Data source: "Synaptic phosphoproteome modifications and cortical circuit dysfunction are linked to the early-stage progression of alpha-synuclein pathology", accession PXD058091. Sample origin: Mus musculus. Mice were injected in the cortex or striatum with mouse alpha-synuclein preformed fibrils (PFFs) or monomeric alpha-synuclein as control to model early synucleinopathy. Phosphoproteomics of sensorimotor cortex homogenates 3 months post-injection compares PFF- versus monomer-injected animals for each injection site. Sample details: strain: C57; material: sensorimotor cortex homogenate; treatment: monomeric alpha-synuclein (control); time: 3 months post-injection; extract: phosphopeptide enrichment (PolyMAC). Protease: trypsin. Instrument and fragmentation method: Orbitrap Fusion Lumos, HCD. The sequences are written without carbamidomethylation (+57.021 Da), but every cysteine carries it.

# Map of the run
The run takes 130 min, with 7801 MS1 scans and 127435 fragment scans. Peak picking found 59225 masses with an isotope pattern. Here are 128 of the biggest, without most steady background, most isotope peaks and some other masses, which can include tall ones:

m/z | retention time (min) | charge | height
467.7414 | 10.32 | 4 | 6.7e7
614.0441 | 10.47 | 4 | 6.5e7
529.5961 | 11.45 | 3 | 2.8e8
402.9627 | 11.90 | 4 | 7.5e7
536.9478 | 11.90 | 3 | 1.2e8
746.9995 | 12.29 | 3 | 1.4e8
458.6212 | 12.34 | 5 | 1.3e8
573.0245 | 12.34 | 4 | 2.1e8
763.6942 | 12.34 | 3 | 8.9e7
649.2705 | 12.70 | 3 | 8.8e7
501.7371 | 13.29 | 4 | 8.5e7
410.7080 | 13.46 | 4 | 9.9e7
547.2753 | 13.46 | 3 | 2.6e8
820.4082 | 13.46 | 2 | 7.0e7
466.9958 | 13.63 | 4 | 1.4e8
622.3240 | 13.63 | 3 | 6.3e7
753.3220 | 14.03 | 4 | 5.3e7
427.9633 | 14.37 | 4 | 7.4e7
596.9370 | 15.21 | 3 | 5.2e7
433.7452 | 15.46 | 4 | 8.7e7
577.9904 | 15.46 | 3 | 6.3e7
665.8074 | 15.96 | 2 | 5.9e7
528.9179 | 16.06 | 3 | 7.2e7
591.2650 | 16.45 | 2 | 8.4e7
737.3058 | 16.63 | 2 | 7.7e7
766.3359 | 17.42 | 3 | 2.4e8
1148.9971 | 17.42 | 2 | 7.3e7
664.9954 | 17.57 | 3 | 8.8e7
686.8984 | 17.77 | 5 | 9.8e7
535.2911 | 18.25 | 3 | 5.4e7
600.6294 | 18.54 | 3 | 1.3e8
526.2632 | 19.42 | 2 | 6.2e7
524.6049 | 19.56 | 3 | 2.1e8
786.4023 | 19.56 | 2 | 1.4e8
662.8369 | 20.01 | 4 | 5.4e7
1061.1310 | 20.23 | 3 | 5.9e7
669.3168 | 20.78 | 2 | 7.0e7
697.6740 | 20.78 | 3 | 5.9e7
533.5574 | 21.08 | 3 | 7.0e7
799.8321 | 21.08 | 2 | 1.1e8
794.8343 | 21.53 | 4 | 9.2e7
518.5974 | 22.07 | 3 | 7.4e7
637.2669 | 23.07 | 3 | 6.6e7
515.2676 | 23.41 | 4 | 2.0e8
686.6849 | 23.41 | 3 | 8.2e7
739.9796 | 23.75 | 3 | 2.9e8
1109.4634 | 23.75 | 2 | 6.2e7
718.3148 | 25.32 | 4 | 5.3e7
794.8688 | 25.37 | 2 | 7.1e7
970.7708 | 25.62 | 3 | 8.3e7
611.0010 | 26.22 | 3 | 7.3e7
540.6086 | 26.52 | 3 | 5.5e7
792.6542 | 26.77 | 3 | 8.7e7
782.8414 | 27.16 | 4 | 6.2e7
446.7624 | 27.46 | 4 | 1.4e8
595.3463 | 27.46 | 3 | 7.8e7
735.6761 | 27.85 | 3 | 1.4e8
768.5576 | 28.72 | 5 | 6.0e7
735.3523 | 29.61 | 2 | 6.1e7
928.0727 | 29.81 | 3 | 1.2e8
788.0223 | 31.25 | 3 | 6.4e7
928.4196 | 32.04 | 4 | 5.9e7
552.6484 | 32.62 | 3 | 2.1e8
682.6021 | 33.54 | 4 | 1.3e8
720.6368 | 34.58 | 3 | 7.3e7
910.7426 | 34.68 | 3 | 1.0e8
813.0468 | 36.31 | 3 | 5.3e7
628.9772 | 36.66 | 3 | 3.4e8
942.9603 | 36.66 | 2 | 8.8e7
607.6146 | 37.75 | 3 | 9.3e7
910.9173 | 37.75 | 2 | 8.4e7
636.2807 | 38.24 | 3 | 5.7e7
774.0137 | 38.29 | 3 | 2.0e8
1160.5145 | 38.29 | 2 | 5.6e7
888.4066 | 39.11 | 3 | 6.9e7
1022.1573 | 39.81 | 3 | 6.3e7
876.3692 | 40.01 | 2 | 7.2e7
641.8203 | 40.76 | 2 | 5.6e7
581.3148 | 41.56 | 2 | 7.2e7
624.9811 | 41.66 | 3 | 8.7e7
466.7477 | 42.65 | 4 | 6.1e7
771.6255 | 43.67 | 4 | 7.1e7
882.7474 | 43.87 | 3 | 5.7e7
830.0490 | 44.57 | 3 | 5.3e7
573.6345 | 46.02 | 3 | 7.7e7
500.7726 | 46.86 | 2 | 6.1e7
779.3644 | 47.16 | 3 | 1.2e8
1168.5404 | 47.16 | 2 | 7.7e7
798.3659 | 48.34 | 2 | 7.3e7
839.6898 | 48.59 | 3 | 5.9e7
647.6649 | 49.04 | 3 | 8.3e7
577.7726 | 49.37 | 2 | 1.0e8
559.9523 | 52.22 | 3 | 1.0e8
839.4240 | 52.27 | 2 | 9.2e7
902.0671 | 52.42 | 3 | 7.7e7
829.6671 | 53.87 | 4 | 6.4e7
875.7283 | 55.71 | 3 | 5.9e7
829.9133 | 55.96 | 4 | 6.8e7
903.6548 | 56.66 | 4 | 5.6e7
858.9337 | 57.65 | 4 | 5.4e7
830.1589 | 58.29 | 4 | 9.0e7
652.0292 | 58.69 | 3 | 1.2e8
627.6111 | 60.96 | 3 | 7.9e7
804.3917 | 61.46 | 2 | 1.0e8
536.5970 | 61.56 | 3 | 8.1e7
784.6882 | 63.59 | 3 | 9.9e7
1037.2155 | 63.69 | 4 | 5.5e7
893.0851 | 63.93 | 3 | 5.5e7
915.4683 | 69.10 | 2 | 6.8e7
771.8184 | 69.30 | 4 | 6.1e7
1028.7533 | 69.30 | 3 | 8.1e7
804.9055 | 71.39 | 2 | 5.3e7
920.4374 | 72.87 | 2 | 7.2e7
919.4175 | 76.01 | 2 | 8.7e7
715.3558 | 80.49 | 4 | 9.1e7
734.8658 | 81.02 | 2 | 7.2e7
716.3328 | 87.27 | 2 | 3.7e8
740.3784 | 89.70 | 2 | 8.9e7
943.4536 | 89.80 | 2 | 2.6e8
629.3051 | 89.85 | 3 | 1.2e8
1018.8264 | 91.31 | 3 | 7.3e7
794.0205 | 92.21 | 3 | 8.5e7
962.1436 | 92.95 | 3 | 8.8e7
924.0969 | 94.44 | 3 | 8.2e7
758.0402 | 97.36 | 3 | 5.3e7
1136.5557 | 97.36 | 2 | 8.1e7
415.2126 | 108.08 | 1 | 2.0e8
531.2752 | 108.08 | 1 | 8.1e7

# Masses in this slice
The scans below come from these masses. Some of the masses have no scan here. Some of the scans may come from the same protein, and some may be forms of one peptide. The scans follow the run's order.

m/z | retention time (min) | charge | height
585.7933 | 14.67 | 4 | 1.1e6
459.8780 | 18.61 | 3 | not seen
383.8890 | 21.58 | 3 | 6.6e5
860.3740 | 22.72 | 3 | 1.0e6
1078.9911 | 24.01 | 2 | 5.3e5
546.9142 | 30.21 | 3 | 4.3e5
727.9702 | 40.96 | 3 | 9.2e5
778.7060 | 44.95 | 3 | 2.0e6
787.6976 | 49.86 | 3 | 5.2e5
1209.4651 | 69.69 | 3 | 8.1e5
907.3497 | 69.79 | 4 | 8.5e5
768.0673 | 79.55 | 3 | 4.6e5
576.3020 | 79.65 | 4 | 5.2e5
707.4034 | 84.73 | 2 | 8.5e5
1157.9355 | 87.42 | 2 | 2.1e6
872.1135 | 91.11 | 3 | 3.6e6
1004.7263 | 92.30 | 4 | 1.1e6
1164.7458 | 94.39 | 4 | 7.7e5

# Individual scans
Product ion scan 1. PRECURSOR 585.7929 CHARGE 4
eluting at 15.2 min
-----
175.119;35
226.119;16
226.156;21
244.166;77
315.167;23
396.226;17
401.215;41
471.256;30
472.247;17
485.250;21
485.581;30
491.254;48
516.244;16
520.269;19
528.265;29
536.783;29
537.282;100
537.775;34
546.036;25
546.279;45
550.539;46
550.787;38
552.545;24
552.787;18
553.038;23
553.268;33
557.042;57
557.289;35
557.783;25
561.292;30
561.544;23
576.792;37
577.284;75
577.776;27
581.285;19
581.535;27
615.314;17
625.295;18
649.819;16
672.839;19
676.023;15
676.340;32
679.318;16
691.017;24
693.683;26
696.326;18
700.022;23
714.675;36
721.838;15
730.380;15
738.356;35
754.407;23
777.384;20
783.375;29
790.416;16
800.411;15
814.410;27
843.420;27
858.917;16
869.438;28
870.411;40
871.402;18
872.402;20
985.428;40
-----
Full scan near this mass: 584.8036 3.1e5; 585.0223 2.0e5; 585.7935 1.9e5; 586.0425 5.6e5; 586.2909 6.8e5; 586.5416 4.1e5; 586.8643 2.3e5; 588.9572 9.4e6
Proposed peptide: not identified

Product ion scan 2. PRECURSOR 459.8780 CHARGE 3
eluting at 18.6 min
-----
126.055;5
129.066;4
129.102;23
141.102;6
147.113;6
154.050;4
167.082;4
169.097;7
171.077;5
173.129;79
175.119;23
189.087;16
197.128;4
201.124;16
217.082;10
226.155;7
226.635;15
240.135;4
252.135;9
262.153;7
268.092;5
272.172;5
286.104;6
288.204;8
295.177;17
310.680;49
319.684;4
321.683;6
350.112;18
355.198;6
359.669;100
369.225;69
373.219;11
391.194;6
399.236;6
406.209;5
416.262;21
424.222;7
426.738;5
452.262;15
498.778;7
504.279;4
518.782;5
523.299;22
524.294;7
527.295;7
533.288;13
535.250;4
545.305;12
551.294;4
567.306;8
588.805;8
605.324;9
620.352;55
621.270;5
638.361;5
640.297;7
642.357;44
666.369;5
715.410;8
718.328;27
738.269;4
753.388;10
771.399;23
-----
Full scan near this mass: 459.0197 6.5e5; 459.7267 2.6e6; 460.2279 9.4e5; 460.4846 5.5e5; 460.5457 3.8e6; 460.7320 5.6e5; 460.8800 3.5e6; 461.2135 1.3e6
Proposed peptide: SS(+79.97)EAAHGATLPTR
Confidence: 65%
Other possibilities: S(+79.97)SEAAHGATLPTR (confidence 25%)
Source protein: Spectrin beta chain (Sptbn2, Q68FG2)
Peak annotations for the first candidate:
- 175.119: y1
- 286.104: b3-H3PO4
- 373.219: y3
- 426.738: y8++
- 715.410: y7

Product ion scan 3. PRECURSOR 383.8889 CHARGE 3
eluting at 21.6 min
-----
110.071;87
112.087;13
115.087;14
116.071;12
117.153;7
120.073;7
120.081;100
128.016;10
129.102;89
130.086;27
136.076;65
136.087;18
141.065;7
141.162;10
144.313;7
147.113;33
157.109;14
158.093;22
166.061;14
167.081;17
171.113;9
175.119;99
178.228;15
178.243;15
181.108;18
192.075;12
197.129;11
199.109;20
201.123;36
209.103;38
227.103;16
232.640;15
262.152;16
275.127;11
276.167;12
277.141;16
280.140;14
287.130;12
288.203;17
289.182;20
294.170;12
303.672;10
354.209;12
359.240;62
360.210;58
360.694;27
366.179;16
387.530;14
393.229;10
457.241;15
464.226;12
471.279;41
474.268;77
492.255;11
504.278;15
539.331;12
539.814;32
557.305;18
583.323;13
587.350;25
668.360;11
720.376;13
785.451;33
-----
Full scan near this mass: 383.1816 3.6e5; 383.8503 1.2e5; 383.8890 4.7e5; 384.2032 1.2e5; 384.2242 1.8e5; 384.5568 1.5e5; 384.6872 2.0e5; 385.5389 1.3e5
Proposed peptide: AHRPTLDALR
Confidence: 99%
Source protein: Spectrin beta chain (Sptbn2, Q68FG2)
Peak annotations:
- 110.071: immonium H
- 112.087: immonium R-NH3
- 157.109: y1-H2O
- 158.093: y1-NH3
- 175.119: y1
- 181.108: a2
- 209.103: b2
- 288.203: y2
- 359.240: y3
- 360.210: y9+++
- 393.229: y7++
- 457.241: y4-NH3
- 471.279: y8++
- 474.268: y4
- 539.814: y9++
- 587.350: y5
- 785.451: y7

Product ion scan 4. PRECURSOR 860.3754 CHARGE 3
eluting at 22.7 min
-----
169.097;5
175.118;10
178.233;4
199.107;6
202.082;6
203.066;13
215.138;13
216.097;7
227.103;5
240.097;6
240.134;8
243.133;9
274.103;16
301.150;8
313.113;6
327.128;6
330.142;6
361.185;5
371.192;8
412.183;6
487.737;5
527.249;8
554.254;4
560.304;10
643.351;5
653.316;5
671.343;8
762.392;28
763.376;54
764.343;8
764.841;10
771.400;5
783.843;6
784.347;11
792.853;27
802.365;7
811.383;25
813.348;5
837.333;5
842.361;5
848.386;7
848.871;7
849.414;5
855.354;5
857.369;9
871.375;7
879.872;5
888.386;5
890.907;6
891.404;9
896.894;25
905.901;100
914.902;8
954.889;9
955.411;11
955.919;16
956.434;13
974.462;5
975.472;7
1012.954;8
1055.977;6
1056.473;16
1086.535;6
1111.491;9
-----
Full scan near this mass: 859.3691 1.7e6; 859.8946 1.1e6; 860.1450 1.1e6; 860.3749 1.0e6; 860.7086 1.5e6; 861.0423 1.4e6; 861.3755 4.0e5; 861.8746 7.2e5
Proposed peptide: LEQSNVPEGPGS(+79.97)GTGDESSGPRGER
Confidence: 55%
Other possibilities: LEQSNVPEGPGSGT(+79.97)GDESSGPRGER (confidence 30%)
Source protein: Spectrin beta chain (Sptbn2, Q68FG2)
Peak annotations for the first candidate:
- 175.118: y1
- 215.138: a2
- 216.097: GTG internal
- 243.133: b2
- 274.103: TGD internal
- 301.150: SNV internal
- 330.142: QSN internal
- 361.185: y3
- 371.192: b3
- 487.737: y9++
- 554.254: b5-H2O
- 653.316: b6-H2O
- 671.343: b6
- 764.343: y16-H3PO4++
- 764.841: y16-H3PO4++ M+1
- 792.853: y17-H3PO4++
- 857.369: y18-H3PO4++
- 905.901: y19-H3PO4++
- 954.889: y19++
- 974.462: y9
- 1055.977: y22-H3PO4++

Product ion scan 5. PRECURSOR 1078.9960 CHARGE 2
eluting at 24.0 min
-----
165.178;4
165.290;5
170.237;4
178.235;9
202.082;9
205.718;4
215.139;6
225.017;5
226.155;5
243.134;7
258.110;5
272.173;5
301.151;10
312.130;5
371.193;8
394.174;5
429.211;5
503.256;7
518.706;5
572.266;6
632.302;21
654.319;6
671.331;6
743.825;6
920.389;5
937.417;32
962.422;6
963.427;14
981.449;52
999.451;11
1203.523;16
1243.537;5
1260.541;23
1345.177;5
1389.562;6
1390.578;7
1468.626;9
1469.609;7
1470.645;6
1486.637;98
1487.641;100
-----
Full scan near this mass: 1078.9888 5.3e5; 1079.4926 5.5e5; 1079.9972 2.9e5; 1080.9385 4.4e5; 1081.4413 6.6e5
Proposed peptide: LEQSNVPEGPGSGTGDESSGPR
Confidence: 99%
Source protein: Spectrin beta chain (Sptbn2, Q68FG2)
Peak annotations:
- 202.082: SN internal
- 215.139: a2
- 243.134: b2
- 258.110: EQ internal
- 272.173: y2
- 301.151: SNV internal
- 371.193: b3
- 429.211: QSNV internal
- 503.256: y5
- 572.266: b5
- 632.302: y6
- 654.319: b6-NH3
- 671.331: b6
- 743.825: y16++
- 937.417: b9-NH3
- 962.422: y10
- 1203.523: y13
- 1243.537: y14-NH3
- 1260.541: y14
- 1468.626: y16-H2O
- 1469.609: y16-NH3
- 1486.637: y16
- 1487.641: y16 M+1

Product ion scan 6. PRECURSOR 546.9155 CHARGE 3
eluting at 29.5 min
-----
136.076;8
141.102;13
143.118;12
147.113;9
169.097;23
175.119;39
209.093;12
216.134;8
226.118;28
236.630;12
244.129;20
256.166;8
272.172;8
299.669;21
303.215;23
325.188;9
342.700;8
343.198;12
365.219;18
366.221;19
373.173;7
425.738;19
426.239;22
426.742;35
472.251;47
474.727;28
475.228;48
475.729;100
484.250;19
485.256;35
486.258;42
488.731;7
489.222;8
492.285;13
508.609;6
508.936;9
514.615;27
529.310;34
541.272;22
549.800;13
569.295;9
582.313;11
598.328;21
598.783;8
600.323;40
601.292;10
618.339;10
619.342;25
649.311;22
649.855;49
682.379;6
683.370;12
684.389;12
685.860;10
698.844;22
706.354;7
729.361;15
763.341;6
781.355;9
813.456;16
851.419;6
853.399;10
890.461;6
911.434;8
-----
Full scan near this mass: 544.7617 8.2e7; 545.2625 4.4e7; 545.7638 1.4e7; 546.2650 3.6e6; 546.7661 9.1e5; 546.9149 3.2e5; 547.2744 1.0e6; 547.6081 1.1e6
Proposed peptide: WRGSLT(+79.97)EQEPAER
Confidence: 60%
Other possibilities: WRGS(+79.97)LTEQEPAER (confidence 35%)
Source protein: Protein phosphatase 1 regulatory subunit 12B (Ppp1r12b, Q8BG95)
Peak annotations for the first candidate:
- 175.119: y1
- 236.630: y4++
- 472.251: y4
- 582.313: b5-H2O
- 600.323: b5
- 601.292: y5
- 683.370: b6-H3PO4
- 729.361: y6
- 763.341: b6-H2O

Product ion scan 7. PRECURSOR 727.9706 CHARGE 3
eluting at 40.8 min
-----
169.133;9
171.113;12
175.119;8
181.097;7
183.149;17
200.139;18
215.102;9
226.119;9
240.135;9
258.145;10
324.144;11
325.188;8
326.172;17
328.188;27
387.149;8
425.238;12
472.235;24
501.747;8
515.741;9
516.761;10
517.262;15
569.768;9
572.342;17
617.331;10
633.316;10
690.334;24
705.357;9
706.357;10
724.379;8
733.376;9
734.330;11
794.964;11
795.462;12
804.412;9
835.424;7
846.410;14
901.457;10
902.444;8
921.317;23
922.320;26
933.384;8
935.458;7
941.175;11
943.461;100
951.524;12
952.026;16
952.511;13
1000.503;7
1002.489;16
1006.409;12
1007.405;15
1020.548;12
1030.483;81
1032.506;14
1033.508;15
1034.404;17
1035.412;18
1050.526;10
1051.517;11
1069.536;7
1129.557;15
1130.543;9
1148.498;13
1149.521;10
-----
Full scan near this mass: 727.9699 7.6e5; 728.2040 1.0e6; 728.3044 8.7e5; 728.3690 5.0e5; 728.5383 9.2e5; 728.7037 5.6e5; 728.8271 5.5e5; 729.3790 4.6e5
Proposed peptide: HWYCCGGLPTES(+79.97)PHSSVK
Confidence: 20%
Other possibilities: HWYCCGGLPTESPHSS(+79.97)VK (confidence 20%); HWYCCGGLPTESPHS(+79.97)SVK (confidence 15%)
Source protein: Adhesion G protein-coupled receptor L2 (Adgrl2, Q8JZZ7), if the peptide is right
Peak annotations for the first candidate:
- 324.144: b2
- 921.317: b7
- 922.320: b7 M+1
- 933.384: y8-NH3
- 1034.404: b8
- 1035.412: b8 M+1
- 1050.526: y10-H3PO4
- 1148.498: y10
Probable second peptide in the scan: VDIVSPGGDNAGSLR (2+), giving y1 175.119, b2 215.102, b3 328.188, y9 846.410, y10 943.461, y12 1129.557

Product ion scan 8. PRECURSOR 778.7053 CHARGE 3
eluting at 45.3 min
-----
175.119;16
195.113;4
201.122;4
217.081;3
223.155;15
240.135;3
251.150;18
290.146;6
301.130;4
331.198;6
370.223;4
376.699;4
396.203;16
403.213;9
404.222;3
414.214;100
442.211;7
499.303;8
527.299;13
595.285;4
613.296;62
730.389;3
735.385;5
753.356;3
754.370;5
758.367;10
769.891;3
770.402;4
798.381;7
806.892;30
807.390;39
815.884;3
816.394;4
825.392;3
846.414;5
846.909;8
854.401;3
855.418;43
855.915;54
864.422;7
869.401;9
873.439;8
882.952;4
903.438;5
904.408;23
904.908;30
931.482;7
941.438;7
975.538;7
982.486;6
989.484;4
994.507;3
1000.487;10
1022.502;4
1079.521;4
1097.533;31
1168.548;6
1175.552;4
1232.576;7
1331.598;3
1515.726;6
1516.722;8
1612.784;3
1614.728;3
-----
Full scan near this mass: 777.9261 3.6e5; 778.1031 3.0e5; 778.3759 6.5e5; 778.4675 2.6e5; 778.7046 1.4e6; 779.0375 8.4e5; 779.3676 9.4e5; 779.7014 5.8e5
Proposed peptide: LYHLPPPSVGPHSTAS(+79.97)PPEDR
Confidence: 95%
Source protein: Neuron navigator 1 (Nav1, Q8CH77)
Peak annotations:
- 175.119: y1
- 195.113: PP internal
- 223.155: HL-CO internal
- 251.150: HL internal
- 290.146: y2
- 301.130: YH internal
- 396.203: b3-H2O
- 414.214: b3
- 499.303: a4
- 527.299: b4
- 595.285: y5-H2O
- 613.296: y5
- 753.356: y7-H3PO4
- 758.367: y15-H3PO4++
- 806.892: y16-H3PO4++
- 807.390: y16-H3PO4++ M+1
- 854.401: y8-H3PO4
- 855.418: y17-H3PO4++
- 855.915: y17-H3PO4++ M+1
- 904.408: y17++
- 904.908: y17++ M+1
- 941.438: y9-H3PO4
- 1175.552: y11-H3PO4
- 1232.576: y12-H3PO4
- 1515.726: y15-H3PO4
- 1516.722: y15-H3PO4 M+1
- 1612.784: y16-H3PO4

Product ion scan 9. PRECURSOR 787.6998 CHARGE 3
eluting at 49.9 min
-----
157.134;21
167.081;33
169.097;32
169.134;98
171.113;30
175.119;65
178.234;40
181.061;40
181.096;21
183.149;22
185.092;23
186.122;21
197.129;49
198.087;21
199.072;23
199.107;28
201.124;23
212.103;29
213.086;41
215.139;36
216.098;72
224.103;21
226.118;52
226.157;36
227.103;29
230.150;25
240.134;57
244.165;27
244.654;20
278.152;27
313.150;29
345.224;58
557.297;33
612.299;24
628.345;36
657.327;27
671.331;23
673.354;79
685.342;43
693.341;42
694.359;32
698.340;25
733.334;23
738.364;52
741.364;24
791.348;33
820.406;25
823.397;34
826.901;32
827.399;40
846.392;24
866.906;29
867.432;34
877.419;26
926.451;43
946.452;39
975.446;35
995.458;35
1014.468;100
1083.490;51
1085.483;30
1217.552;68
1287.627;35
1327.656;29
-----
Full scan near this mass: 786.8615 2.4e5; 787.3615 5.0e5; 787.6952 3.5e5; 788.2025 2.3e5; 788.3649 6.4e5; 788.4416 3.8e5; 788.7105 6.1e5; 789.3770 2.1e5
Proposed peptide: SQPVPTPVMNKS(+79.97)PCEAPDGLR with an M+1 precursor
Confidence: 98%
Source protein: Glutamate-rich protein 5 (Erich5, Q8K0S2)
Peak annotations:
- 175.119: y1
- 198.087: b2-H2O
- 199.072: b2-NH3
- 216.098: b2
- 313.150: b3
- 345.224: y3
- 628.345: y6
- 673.354: b13-H3PO4++
- 826.901: y15-H3PO4++
- 827.399: y15-H3PO4++ M+1
- 877.419: y16-H3PO4++
- 1014.468: y9
- 1083.490: y10-H3PO4

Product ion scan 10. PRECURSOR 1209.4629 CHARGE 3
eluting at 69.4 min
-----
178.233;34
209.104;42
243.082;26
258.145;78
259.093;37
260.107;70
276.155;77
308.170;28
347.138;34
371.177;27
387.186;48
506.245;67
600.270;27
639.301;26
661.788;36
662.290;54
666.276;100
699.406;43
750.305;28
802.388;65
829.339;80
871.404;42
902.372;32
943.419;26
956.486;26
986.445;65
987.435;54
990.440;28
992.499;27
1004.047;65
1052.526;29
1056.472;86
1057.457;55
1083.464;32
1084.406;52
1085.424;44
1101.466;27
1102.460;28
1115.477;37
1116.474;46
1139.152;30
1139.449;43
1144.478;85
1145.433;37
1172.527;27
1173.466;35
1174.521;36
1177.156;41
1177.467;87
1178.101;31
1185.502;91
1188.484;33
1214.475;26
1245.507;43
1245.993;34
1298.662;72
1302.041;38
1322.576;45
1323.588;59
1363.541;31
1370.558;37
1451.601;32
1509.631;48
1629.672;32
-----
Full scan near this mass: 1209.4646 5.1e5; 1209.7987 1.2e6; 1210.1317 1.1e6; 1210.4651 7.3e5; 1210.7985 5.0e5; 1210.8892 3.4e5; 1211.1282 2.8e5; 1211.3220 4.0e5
Proposed peptide: MQSIARDS(+79.97)DEGS(+79.97)EEEFFDAHENLYCTEEK
Confidence: 90%
Source protein: Membrane-associated phosphatidylinositol transfer protein 2 (Pitpnm2, Q6ZPQ6)
Peak annotations:
- 243.082: b2-NH3
- 258.145: y2-H2O
- 260.107: b2
- 276.155: y2
- 347.138: b3
- 387.186: y3-H2O
- 506.245: y4
- 661.788: y10++
- 662.290: y10++ M+1
- 666.276: y5
- 802.388: b7
- 829.339: y6
- 871.404: b8-H3PO4
- 986.445: b9-H3PO4
- 1056.472: y8
- 1084.406: b9
- 1115.477: b10-H3PO4
- 1116.474: b10-H3PO4 M+1
- 1185.502: y9
- 1322.576: y10
- 1323.588: y10 M+1

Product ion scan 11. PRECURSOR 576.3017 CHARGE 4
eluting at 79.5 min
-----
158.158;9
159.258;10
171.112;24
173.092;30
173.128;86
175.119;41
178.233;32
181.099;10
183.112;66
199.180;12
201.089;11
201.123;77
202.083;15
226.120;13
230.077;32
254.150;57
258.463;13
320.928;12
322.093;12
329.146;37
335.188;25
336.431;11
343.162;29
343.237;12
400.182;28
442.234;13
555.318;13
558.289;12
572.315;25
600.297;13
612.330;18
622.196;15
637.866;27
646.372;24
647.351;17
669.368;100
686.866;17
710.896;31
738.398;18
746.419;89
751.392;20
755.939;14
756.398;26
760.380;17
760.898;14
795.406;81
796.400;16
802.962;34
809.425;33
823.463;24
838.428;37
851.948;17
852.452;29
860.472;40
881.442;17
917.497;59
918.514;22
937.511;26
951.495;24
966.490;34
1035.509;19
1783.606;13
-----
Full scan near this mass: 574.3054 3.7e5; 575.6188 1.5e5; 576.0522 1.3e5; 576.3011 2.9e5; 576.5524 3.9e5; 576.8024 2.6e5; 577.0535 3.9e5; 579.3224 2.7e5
Proposed peptide: VTAVNDIAEQLLKAS(+79.97)PPGKDR
Confidence: 99%
Source protein: Spectrin beta chain (Sptbn2, Q68FG2)
Peak annotations:
- 171.112: AV internal
- 173.092: TA internal
- 173.128: a2
- 175.119: y1
- 183.112: b2-H2O
- 201.089: AE internal
- 201.123: b2
- 202.083: ND-CO internal
- 230.077: ND internal
- 254.150: b3-H2O
- 329.146: VND internal
- 335.188: y6++
- 343.162: NDI internal
- 400.182: AVND internal
- 572.315: y5
- 600.297: b6
- 646.372: y12-H3PO4++
- 669.368: y6
- 710.896: y13-H3PO4++
- 746.419: y14-H3PO4++
- 795.406: y14++
- 802.962: y15-H3PO4++
- 809.425: y8-H3PO4
- 851.948: y15++
- 852.452: y15++ M+1
- 860.472: y16-H3PO4++
- 917.497: y17-H3PO4++
- 966.490: y17++

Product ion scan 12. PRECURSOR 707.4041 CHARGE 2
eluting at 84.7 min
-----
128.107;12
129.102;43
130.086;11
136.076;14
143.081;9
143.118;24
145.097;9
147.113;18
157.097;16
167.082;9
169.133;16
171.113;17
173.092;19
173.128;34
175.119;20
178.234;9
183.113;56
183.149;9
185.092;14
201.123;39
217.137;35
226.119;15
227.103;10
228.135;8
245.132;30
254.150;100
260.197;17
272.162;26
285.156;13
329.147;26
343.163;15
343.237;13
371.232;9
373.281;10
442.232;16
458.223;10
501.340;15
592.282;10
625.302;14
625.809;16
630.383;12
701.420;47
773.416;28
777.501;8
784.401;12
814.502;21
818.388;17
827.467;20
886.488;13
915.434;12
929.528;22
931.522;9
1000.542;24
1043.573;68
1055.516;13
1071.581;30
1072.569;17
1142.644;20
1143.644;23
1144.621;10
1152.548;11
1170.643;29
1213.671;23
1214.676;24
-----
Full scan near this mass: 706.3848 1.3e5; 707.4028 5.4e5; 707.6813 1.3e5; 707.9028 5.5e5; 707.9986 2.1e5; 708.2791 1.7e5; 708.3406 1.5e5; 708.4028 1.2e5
Proposed peptide: VTAVNDIAEQLLK
Confidence: 99%
Source protein: Spectrin beta chain (Sptbn2, Q68FG2)
Peak annotations:
- 129.102: y1-H2O
- 130.086: y1-NH3
- 143.118: AV-CO internal
- 145.097: TA-CO internal
- 147.113: y1
- 171.113: AV internal
- 173.092: TA internal
- 173.128: a2
- 183.113: b2-H2O
- 201.123: b2
- 254.150: b3-H2O
- 260.197: y2
- 272.162: b3
- 285.156: AVN internal
- 329.147: VND internal
- 343.163: NDI internal
- 343.237: a4
- 371.232: b4
- 373.281: y3
- 442.232: VNDI internal
- 501.340: y4
- 630.383: y5
- 701.420: y6
- 814.502: y7
- 929.528: y8
- 1043.573: y9
- 1142.644: y10
- 1143.644: y10 M+1
- 1213.671: y11
- 1214.676: y11 M+1

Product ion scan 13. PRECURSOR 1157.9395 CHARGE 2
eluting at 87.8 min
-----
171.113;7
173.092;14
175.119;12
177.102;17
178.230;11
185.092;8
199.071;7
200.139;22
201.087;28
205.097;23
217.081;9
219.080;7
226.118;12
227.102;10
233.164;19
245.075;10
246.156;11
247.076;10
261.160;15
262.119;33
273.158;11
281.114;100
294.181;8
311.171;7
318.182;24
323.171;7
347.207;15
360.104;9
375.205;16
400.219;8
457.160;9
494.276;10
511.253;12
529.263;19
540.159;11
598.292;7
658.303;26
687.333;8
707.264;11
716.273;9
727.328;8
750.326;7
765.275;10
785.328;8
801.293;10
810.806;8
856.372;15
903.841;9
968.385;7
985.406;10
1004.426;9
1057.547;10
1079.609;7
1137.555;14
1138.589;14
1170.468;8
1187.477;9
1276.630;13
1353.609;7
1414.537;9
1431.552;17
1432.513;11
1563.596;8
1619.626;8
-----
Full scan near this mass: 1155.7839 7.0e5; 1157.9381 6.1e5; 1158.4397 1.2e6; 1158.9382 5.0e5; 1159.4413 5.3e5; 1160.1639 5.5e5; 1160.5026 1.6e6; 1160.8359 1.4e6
Proposed peptide: AEAKEES(+79.97)EESDEDMGFGLFD
Confidence: 85%
Other possibilities: AEAKEESEES(+79.97)DEDMGFGLFD (confidence 10%)
Source protein: Large ribosomal subunit protein uL10 (Rplp0, P14869)
Peak annotations for the first candidate:
- 173.092: a2
- 201.087: b2
- 262.119: GFG internal
- 281.114: y2
- 318.182: FGL internal
- 360.104: DED internal
- 375.205: GFGL internal
- 400.219: b4
- 511.253: b5-H2O
- 529.263: b5
- 598.292: y5
- 658.303: b6
- 716.273: b13-H3PO4++
- 727.328: b7-H3PO4
- 765.275: b13++
- 856.372: b8-H3PO4
- 985.406: b9-H3PO4
- 1187.477: b11-H3PO4
- 1431.552: b13-H3PO4
- 1619.626: b15-H3PO4

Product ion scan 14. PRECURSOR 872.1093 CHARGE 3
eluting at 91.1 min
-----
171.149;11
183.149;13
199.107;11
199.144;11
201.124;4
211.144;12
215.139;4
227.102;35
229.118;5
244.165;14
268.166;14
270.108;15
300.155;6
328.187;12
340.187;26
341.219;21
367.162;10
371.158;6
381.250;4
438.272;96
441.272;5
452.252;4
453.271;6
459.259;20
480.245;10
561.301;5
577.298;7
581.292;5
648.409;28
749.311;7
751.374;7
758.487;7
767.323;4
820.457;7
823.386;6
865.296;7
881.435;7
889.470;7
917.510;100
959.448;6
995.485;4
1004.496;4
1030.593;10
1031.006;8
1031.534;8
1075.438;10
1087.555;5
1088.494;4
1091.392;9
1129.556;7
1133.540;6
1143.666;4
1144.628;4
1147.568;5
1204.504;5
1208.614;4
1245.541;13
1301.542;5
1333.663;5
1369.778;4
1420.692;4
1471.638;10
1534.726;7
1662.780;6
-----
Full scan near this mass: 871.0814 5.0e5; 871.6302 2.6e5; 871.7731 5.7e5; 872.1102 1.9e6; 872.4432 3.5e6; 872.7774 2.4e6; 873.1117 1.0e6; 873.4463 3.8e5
Proposed peptide: GIPLPTGDTS(+79.97)PEPELLPGDPLPPPK
Confidence: 75%
Other possibilities: GIPLPTGDT(+79.97)SPEPELLPGDPLPPPK (confidence 10%); GIPLPT(+79.97)GDTSPEPELLPGDPLPPPK (confidence 5%)
Source protein: Eukaryotic translation initiation factor 3 subunit G (Eif3g, Q9Z1D1)
Peak annotations for the first candidate:
- 183.149: IP-CO internal
- 199.107: PT internal
- 211.144: IP internal
- 227.102: PE internal
- 244.165: y2
- 268.166: b3
- 270.108: PGD internal
- 340.187: PEL internal
- 341.219: y3
- 367.162: PGDP internal
- 371.158: PTGD internal
- 381.250: b4
- 438.272: y4
- 453.271: PELL internal
- 459.259: y9++
- 480.245: PGDPL internal
- 577.298: PGDPLP internal
- 581.292: PLPTGD internal
- 648.409: y6
- 820.457: y8
- 917.510: y9
- 1030.593: y10
- 1147.568: b12-H3PO4
- 1245.541: b12
- 1369.778: y13
- 1471.638: b14
Probable second peptide in the scan: VVELLADIVQNSSLEDSQIEKER (3+), giving b2 199.144, b3 328.187, b4 441.272, y4 561.301, y7 889.470, y8 1004.496, y9 1133.540, y11 1333.663, y12 1420.692

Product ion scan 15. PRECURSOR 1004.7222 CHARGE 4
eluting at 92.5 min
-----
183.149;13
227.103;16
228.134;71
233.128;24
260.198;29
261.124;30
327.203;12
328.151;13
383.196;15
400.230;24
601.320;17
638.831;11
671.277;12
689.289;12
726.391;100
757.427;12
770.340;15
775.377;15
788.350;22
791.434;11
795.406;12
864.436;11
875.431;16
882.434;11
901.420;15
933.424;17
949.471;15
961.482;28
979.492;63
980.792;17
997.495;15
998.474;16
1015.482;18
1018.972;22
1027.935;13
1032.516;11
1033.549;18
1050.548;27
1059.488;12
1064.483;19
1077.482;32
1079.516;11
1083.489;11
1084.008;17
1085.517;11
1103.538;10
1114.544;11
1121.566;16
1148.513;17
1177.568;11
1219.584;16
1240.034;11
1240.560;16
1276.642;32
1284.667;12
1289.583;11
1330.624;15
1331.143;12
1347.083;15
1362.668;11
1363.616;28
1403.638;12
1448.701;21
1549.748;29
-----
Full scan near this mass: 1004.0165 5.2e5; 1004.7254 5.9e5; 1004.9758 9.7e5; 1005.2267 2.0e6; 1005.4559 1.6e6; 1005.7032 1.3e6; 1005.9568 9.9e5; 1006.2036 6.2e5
Proposed peptide: YPLGDGCSTLLADVLQTHNTVFQEHAAPSS(+79.97)PGTAPAGR
Confidence: 85%
Source protein: Membrane-associated phosphatidylinositol transfer protein 2 (Pitpnm2, Q6ZPQ6)
Peak annotations:
- 233.128: a2
- 261.124: b2
- 383.196: PLGD internal
- 400.230: y4
- 726.391: y8
- 795.406: y9-H3PO4
- 882.434: y10-H3PO4
- 979.492: y11-H3PO4
- 1050.548: y12-H3PO4
- 1064.483: b10
- 1077.482: y11
- 1121.566: y13-H3PO4
- 1148.513: y12
- 1177.568: b11
- 1330.624: b24++
- 1363.616: b13

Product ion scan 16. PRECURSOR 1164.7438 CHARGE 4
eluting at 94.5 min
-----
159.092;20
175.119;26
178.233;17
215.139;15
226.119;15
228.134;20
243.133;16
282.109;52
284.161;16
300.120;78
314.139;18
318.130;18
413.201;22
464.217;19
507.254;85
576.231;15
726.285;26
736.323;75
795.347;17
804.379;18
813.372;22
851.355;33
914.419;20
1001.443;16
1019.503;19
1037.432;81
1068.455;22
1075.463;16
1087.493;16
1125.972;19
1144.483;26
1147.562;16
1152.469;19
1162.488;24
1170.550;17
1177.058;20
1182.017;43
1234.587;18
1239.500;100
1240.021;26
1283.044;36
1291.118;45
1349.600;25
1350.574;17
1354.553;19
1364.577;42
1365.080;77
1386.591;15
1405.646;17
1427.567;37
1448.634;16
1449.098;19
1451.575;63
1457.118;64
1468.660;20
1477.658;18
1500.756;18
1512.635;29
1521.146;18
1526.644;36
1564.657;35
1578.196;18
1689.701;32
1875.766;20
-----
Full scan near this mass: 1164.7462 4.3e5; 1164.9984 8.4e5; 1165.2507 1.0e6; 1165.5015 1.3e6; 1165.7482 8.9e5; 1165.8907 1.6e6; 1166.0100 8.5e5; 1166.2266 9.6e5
Proposed peptide: (+42.01)-SSTLS(+79.97)PTDFDSLEIQGQYSDINNRWDLPDSDWDNDSSSAR
Confidence: 70%
Other possibilities: (+42.01)-SSTLSPT(+79.97)DFDSLEIQGQYSDINNRWDLPDSDWDNDSSSAR (confidence 10%)
Source protein: Spectrin beta chain (Sptbn2, Q68FG2), if the peptide is right
Peak annotations for the first candidate:
- 159.092: immonium W
- 175.119: y1
- 215.139: TL internal
- 228.134: IN internal
- 243.133: LE internal
- 300.120: b3-H2O
- 318.130: b3
- 413.201: b4-H2O
- 507.254: y5
- 576.231: PTDFD internal
- 726.285: y13++
- 736.323: y7
- 813.372: b8-H3PO4
- 851.355: y8
- 1037.432: y9
- 1068.455: y18++
- 1075.463: b10-H3PO4
- 1152.469: y10
- 1162.488: b11-H3PO4
- 1182.017: y20++
- 1239.500: y11
- 1283.044: y22++
- 1364.577: y23++
- 1365.080: y23++ M+1
- 1448.634: y25-NH3++
- 1451.575: y13
- 1457.118: y25++
- 1512.635: y26-NH3++
- 1521.146: y26++
- 1564.657: y14

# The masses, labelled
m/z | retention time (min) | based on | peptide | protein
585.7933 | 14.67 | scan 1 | no label | -
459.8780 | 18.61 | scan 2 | SS(+79.97)EAAHGATLPTR (site uncertain) | Sptbn2
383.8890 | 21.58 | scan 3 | AHRPTLDALR | Sptbn2
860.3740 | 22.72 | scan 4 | LEQSNVPEGPGS(+79.97)GTGDESSGPRGER (site uncertain) | Sptbn2
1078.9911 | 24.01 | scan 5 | LEQSNVPEGPGSGTGDESSGPR | Sptbn2
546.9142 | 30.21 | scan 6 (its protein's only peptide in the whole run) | WRGSLT(+79.97)EQEPAER (site uncertain) | Ppp1r12b (rests on one peptide)
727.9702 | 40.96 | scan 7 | HWYCCGGLPTES(+79.97)PHSSVK (only a guess) | Adgrl2, if the peptide is right
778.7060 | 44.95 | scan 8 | LYHLPPPSVGPHSTAS(+79.97)PPEDR | Nav1
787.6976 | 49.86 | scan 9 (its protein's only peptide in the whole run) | SQPVPTPVMNKS(+79.97)PCEAPDGLR with an M+1 precursor | Erich5 (rests on one peptide)
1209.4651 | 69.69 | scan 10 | MQSIARDS(+79.97)DEGS(+79.97)EEEFFDAHENLYCTEEK | Pitpnm2
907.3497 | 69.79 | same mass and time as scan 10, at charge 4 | MQSIARDS(+79.97)DEGS(+79.97)EEEFFDAHENLYCTEEK | Pitpnm2
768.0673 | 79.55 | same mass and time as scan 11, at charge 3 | VTAVNDIAEQLLKAS(+79.97)PPGKDR | Sptbn2
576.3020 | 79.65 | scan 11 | VTAVNDIAEQLLKAS(+79.97)PPGKDR | Sptbn2
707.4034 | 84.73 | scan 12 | VTAVNDIAEQLLK | Sptbn2
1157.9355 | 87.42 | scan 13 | AEAKEES(+79.97)EESDEDMGFGLFD (site uncertain) | Rplp0
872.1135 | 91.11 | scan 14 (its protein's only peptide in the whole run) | GIPLPTGDTS(+79.97)PEPELLPGDPLPPPK (site uncertain) | Eif3g (rests on one peptide)
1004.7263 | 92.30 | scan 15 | YPLGDGCSTLLADVLQTHNTVFQEHAAPSS(+79.97)PGTAPAGR | Pitpnm2
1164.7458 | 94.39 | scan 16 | (+42.01)-SSTLS(+79.97)PTDFDSLEIQGQYSDINNRWDLPDSDWDNDSSSAR (uncertain) | Sptbn2, if the peptide is right

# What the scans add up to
- Scans 2, 3, 4, 5, 11 and 12: 6 peptides of Spectrin beta chain (Sptbn2, Q68FG2). These scans cover residues 798-807, 908-928, 2158-2182 and 2199-2211 of its 2388 residues. Scan 16 may belong here too.
- Scans 10 and 15: 2 peptides of Membrane-associated phosphatidylinositol transfer protein 2 (Pitpnm2, Q6ZPQ6). These scans cover residues 327-355 and 777-814 of its 1335 residues.